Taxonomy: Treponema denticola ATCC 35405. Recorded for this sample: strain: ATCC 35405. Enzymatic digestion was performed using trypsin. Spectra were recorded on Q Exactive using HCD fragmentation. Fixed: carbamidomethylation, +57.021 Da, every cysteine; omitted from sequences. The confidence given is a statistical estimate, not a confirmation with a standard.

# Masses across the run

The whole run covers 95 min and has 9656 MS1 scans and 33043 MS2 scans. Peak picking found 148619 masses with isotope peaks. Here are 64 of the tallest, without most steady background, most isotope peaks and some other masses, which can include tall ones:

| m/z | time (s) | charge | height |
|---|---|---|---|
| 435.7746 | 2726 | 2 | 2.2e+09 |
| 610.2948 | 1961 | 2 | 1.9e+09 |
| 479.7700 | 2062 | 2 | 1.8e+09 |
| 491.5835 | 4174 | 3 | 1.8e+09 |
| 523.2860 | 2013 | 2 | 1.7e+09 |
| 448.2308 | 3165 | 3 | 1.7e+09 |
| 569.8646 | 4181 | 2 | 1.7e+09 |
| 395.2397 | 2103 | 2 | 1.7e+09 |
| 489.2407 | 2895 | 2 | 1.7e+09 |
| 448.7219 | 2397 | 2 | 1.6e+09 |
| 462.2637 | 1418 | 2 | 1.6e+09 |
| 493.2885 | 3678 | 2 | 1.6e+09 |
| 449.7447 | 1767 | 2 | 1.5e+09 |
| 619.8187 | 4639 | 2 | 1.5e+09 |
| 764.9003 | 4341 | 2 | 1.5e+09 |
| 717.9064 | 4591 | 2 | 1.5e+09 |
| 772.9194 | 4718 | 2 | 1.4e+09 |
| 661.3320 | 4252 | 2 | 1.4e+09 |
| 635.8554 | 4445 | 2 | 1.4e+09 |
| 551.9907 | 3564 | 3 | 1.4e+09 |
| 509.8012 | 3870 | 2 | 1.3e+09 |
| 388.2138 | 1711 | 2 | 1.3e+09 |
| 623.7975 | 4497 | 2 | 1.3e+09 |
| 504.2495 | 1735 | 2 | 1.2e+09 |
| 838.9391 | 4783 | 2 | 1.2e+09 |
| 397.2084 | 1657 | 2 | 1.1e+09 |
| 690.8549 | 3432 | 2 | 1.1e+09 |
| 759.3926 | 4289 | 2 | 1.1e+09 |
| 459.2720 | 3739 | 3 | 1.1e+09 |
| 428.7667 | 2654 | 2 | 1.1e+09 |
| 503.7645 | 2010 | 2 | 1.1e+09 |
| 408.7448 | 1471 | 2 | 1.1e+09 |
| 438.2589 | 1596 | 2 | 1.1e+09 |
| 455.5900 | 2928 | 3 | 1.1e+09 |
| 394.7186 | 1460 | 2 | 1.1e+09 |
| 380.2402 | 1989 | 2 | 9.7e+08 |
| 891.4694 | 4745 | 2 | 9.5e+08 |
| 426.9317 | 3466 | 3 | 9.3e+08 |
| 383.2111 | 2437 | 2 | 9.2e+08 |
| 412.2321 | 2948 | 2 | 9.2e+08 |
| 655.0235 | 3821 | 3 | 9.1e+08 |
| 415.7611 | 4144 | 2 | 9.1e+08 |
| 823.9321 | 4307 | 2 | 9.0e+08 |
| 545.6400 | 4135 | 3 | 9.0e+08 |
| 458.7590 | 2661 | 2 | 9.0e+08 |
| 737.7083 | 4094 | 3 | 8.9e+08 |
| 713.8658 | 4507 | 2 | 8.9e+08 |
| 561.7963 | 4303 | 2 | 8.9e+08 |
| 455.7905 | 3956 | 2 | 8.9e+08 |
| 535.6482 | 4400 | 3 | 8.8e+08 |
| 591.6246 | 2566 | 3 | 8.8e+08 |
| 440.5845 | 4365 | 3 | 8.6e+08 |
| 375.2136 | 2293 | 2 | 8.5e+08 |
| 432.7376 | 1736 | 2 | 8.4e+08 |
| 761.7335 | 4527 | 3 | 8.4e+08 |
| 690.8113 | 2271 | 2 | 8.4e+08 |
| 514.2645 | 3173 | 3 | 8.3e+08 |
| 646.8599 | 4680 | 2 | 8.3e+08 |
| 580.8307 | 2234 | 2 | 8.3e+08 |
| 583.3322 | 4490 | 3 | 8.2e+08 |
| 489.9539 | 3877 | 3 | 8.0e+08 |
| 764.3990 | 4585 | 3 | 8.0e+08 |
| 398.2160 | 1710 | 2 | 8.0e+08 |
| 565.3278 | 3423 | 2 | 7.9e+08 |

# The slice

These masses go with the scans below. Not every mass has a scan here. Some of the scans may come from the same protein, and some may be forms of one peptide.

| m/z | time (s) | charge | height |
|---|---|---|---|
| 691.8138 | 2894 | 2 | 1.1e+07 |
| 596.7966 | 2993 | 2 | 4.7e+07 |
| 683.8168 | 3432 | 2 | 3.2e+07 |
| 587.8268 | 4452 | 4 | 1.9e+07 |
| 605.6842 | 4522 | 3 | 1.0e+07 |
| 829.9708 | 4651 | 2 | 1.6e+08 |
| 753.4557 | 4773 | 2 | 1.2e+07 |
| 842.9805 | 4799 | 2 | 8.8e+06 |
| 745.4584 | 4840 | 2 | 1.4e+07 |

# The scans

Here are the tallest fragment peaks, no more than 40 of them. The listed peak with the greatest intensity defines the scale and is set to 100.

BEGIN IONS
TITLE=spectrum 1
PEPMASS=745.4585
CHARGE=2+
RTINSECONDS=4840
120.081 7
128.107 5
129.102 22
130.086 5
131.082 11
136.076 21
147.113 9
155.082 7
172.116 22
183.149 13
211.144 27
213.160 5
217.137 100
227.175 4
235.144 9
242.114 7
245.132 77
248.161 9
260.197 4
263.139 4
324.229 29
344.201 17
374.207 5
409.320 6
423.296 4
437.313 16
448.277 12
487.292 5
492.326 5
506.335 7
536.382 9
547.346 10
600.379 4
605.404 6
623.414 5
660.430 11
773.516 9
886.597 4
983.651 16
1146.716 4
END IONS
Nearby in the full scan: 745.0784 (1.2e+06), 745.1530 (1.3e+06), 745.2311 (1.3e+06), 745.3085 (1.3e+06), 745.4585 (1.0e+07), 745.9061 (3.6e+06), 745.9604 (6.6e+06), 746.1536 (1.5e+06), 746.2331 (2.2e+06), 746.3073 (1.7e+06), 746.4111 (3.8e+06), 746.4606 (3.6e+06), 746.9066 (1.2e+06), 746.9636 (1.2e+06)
Peak annotations:
147.113: y1 +K
248.161: y2 +T
448.277: y4 +SI
547.346: y5 +V
660.430: y6 +I
773.516: y7 +I
886.597: y8 +L
983.651: y9 +P
492.326: y9^2
1146.716: y10 +Y
245.132: b2 +MI
344.201: b3 +V
129.102: y1-H2O
130.086: y1-NH3
217.137: a2
183.149: internal-PL-CO
211.144: internal-PL
213.160: internal-IV
227.175: internal-LI
235.144: internal-VY-CO
263.139: internal-VY
324.229: internal-PLI
374.207: internal-YPL
437.313: internal-PLII
487.292: internal-YPLI
536.382: internal-PLIIV
623.414: internal-PLIIVS
136.076: imm Y
Putative peptide: MIVYPLIIVSITK (confidence 99%)
From: Sodium/dicarboxylate symporter family protein (TDE_0130, Q73RF9)

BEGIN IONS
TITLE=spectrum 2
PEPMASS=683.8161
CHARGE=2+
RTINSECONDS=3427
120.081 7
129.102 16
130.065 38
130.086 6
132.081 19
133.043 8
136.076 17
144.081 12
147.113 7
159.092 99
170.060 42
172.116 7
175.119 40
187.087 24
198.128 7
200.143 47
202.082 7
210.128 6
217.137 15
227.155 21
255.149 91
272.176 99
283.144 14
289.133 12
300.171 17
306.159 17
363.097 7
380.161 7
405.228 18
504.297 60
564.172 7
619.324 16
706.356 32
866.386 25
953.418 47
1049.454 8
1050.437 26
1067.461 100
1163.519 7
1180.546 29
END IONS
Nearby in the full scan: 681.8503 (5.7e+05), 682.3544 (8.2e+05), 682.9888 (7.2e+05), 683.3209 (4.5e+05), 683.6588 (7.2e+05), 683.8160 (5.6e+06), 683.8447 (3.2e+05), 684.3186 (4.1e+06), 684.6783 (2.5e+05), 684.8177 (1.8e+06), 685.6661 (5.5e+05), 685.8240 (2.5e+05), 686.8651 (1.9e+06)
Peak annotations:
175.119: y1 +R
306.159: y2 +M
405.228: y3 +V
504.297: y4 +V
619.324: y5 +D
706.356: y6 +S
866.386: y7 +C
953.418: y8 +S
1067.461: y9 +N
1180.546: y10 +L
300.171: b2 +WL
289.133: y2-NH3
1049.454: y9-H2O
1050.437: y9-NH3
1163.519: y10-NH3
272.176: a2
202.082: internal-NS
363.097: internal-CSD
133.043: imm C(cam)
159.092: imm W
Putative peptide: WLNSCSDVVMR (confidence 99%)
From: Sodium/dicarboxylate symporter family protein (TDE_0130, Q73RF9)

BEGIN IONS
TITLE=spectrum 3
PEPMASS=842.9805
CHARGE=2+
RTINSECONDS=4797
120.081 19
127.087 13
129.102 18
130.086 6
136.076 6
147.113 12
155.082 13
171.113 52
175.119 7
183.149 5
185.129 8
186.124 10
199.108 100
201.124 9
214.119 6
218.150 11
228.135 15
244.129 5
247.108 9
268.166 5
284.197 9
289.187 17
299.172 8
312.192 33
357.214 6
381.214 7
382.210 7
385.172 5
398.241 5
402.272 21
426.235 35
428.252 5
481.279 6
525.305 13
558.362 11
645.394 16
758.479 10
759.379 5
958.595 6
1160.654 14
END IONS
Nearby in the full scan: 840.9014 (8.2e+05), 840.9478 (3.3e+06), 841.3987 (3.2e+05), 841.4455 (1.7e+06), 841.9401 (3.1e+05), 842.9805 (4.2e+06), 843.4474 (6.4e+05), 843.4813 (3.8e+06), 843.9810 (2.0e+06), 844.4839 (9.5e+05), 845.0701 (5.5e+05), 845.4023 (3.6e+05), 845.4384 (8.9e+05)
Peak annotations:
147.113: y1 +K
218.150: y2 +A
289.187: y3 +A
402.272: y4 +I
558.362: y6 +GV
645.394: y7 +S
758.479: y8 +L
958.595: y10 +SL
1160.654: y12 +SD
199.108: b2 +[+26.0157]-TA
312.192: b3 +L
426.235: b4 +N
525.305: b5 +V
129.102: y1-H2O
130.086: y1-NH3
201.124: y2-NH3
171.113: a2
284.197: a3
398.241: a4
185.129: internal-AL
186.124: internal-NV-CO
214.119: internal-NV
228.135: internal-LN
244.129: internal-SGV
299.172: internal-ALN
357.214: internal-LSGV
Putative peptide: [+26.0157]-TALNVSDSLLSGVIAAK (confidence 90%)
From: Sodium/dicarboxylate symporter family protein (TDE_0130, Q73RF9)

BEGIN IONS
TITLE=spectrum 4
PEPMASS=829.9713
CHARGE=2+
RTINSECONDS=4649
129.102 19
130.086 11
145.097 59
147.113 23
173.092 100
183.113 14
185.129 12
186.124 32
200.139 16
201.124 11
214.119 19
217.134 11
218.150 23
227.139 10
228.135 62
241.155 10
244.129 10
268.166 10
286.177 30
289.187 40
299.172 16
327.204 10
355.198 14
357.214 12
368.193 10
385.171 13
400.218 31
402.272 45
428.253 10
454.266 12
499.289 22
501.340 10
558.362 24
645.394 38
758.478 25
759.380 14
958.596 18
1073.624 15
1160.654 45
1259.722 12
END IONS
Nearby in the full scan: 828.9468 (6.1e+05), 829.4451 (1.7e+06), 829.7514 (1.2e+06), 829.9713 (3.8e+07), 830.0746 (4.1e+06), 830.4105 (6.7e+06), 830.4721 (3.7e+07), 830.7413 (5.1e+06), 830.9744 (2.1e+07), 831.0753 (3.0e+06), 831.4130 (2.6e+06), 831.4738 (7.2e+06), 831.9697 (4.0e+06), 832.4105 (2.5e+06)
Relative to scan 3, this peptide measures about 26.02 Da lighter. Shared peaks include scan 3's y2, y3, y4, y6, y7, y8, y10 and y12. Shifted by that mass: scan 3's b2 to 173.092, b3 to 286.177, b4 to 400.218, b5 to 499.289.
Peak annotations:
147.113: y1 +K
218.150: y2 +A
289.187: y3 +A
402.272: y4 +I
501.340: y5 +V
558.362: y6 +G
645.394: y7 +S
758.478: y8 +L
958.596: y10 +SL
1073.624: y11 +D
1160.654: y12 +S
1259.722: y13 +V
173.092: b2 +TA
286.177: b3 +L
400.218: b4 +N
499.289: b5 +V
129.102: y1-H2O
130.086: y1-NH3
200.139: y2-H2O
201.124: y2-NH3
268.166: b3-H2O
145.097: a2
185.129: internal-AL
186.124: internal-NV-CO
214.119: internal-NV
228.135: internal-LN
244.129: internal-SGV
299.172: internal-ALN
327.204: internal-LNV
357.214: internal-LSGV
Putative peptide: TALNVSDSLLSGVIAAK (confidence 99%)
From: Sodium/dicarboxylate symporter family protein (TDE_0130, Q73RF9)

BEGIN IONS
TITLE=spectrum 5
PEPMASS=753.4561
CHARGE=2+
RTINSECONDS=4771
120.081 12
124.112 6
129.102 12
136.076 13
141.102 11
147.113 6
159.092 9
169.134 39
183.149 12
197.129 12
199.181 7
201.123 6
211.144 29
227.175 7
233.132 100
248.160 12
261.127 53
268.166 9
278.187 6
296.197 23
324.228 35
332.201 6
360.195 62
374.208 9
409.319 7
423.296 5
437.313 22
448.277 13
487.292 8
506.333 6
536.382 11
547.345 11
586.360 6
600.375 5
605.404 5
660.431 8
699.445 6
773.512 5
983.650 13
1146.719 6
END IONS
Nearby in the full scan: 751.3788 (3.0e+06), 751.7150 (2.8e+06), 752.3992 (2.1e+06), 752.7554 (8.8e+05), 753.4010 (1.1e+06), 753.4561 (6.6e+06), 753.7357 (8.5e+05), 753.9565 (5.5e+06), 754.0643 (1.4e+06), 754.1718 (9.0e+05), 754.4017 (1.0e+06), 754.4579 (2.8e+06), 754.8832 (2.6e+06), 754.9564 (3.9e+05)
Against scan 1, this peptide measures about 16.00 Da heavier. Shared peaks include scan 1's y1, y2, y4, y5, y6, y7, y9 and y10. Shifted by that mass: scan 1's b2 to 261.127, b3 to 360.195.
Peak annotations:
147.113: y1 +K
248.160: y2 +T
448.277: y4 +SI
547.345: y5 +V
660.431: y6 +I
773.512: y7 +I
983.650: y9 +PL
1146.719: y10 +Y
261.127: b2 +M[+15.9949]I
360.195: b3 +V
129.102: y1-H2O
197.129: b2-CH4SO
296.197: b3-CH4SO
233.132: a2
332.201: a3
183.149: internal-PL-CO
199.181: internal-LI-CO
201.123: internal-SI
211.144: internal-PL
227.175: internal-LI
324.228: internal-PLI
374.208: internal-YPL
437.313: internal-PLII
487.292: internal-YPLI
536.382: internal-PLIIV
136.076: imm Y
Putative peptide: M[+15.9949]IVYPLIIVSITK (confidence 99%)
From: Sodium/dicarboxylate symporter family protein (TDE_0130, Q73RF9)

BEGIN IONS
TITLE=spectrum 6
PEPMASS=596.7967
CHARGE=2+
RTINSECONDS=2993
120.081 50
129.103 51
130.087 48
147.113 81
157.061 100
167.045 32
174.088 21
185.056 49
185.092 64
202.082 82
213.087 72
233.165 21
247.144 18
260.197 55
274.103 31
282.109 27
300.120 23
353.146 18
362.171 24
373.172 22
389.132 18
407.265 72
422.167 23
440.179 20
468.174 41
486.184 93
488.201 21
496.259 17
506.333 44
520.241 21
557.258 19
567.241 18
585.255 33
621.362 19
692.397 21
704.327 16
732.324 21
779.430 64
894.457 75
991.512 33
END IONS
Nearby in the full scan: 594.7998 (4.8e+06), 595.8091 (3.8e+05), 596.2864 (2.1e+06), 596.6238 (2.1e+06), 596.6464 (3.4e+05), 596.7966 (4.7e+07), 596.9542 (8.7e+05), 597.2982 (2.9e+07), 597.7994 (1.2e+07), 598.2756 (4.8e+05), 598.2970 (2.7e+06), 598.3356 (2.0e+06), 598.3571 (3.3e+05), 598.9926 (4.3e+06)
Peak annotations:
147.113: y1 +K
260.197: y2 +I
407.265: y3 +F
506.333: y4 +V
621.362: y5 +D
692.397: y6 +A
779.430: y7 +S
894.457: y8 +D
991.512: y9 +P
496.259: y9^2
202.082: b2 +SN
129.103: y1-H2O
130.087: y1-NH3
185.056: b2-NH3
282.109: b3-NH3
174.088: a2
185.092: internal-PD-CO
213.087: internal-PD
247.144: internal-VF
274.103: internal-DSA
300.120: internal-PDS
362.171: internal-DVF
373.172: internal-SADV
389.132: internal-DSAD
486.184: internal-PDSAD
585.255: internal-PDSADV
120.081: imm F
Putative peptide: SNPDSADVFIK (confidence 99%)
From: Sodium/dicarboxylate symporter family protein (TDE_0130, Q73RF9)

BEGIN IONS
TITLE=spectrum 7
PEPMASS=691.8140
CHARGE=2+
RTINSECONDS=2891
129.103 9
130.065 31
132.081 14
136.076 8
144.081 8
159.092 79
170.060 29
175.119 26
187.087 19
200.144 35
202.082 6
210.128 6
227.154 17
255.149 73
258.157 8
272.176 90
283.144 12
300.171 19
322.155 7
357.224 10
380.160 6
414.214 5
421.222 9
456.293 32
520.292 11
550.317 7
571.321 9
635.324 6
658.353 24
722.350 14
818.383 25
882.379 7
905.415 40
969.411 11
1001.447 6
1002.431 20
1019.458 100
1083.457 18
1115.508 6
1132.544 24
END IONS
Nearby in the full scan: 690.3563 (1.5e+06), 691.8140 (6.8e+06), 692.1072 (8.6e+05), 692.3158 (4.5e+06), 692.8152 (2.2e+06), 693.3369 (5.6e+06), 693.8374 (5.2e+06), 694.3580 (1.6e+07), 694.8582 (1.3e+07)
Compared with scan 2, the neutral mass is about 16.00 Da heavier. The peaks in common include scan 2's b2 and y1. Shifted by that mass: that scan's y2 to 322.155, y3 to 421.222, y4 to 520.292, y5 to 635.324, y6 to 722.350.
Peak annotations:
175.119: y1 +R
322.155: y2 +M[+15.9949]
421.222: y3 +V
520.292: y4 +V
635.324: y5 +D
722.350: y6 +S
882.379: y7 +C
969.411: y8 +S
1083.457: y9 +N
300.171: b2 +WL
414.214: b3 +N
258.157: y2-CH4SO
357.224: y3-CH4SO
456.293: y4-CH4SO
571.321: y5-CH4SO
658.353: y6-CH4SO
818.383: y7-CH4SO
905.415: y8-CH4SO
1019.458: y9-CH4SO
1132.544: y10-CH4SO
272.176: a2
159.092: imm W
Putative peptide: WLNSCSDVVM[+15.9949]R (confidence 99%)
From: Sodium/dicarboxylate symporter family protein (TDE_0130, Q73RF9)

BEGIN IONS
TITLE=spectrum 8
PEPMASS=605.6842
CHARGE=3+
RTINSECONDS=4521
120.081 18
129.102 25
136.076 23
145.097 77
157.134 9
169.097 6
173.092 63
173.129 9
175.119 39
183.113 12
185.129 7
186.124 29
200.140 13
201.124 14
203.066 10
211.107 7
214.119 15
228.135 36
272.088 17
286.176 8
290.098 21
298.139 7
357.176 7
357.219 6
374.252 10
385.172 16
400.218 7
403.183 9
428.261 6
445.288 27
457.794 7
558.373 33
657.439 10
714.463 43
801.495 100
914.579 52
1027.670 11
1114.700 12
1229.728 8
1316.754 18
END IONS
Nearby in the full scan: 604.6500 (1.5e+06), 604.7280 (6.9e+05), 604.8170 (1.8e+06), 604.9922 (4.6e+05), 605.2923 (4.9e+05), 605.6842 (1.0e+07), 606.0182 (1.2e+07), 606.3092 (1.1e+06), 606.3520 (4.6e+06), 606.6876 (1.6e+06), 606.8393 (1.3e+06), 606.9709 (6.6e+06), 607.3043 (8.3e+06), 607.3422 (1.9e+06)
Against scan 4, this peptide measures about 156.10 Da heavier. Shared peaks include scan 4's b2, b3 and b4. Shifted by that mass: that scan's y2 to 374.252 (y3 here), y3 to 445.288 (y4 here), y4 to 558.373 (y5 here), y5 to 657.439 (y6 here), y6 to 714.463 (y7 here).
Peak annotations:
175.119: y1 +R
374.252: y3 +AK
445.288: y4 +A
558.373: y5 +I
657.439: y6 +V
714.463: y7 +G
801.495: y8 +S
914.579: y9 +L
457.794: y9^2
1027.670: y10 +L
1114.700: y11 +S
1229.728: y12 +D
1316.754: y13 +S
173.092: b2 +TA
286.176: b3 +L
400.218: b4 +N
428.261: y4-NH3
145.097: a2
157.134: internal-AL-CO
173.129: internal-SL-CO
183.113: internal-SL-H2O
185.129: internal-AL
186.124: internal-NV-CO
200.140: internal-AK
201.124: internal-SL
203.066: internal-SD
214.119: internal-NV
228.135: internal-LN
272.088: internal-SDS-H2O
290.098: internal-SDS
403.183: internal-SDSL
Putative peptide: TALNVSDSLLSGVIAAKR (confidence 99%)
From: Sodium/dicarboxylate symporter family protein (TDE_0130, Q73RF9)

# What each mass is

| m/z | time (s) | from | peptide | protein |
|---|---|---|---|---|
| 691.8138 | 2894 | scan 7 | WLNSCSDVVM[+15.9949]R | Sodium/dicarboxylate symporter family protein (Q73RF9) |
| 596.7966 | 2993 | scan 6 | SNPDSADVFIK | Sodium/dicarboxylate symporter family protein (Q73RF9) |
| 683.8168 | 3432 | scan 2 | WLNSCSDVVMR | Sodium/dicarboxylate symporter family protein (Q73RF9) |
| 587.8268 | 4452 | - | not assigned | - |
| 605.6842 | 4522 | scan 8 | TALNVSDSLLSGVIAAKR | Sodium/dicarboxylate symporter family protein (Q73RF9) |
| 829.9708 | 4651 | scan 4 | TALNVSDSLLSGVIAAK | Sodium/dicarboxylate symporter family protein (Q73RF9) |
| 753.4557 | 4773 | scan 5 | M[+15.9949]IVYPLIIVSITK | Sodium/dicarboxylate symporter family protein (Q73RF9) |
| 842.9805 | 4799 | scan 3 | [+26.0157]-TALNVSDSLLSGVIAAK | Sodium/dicarboxylate symporter family protein (Q73RF9) |
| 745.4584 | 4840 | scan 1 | MIVYPLIIVSITK | Sodium/dicarboxylate symporter family protein (Q73RF9) |

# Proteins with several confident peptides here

- Scans 1, 2, 3, 4, 5, 6, 7 and 8: 5 peptides of Sodium/dicarboxylate symporter family protein (TDE_0130, Q73RF9). These scans cover residues 78-90, 204-225 and 423-440 of its 457 residues.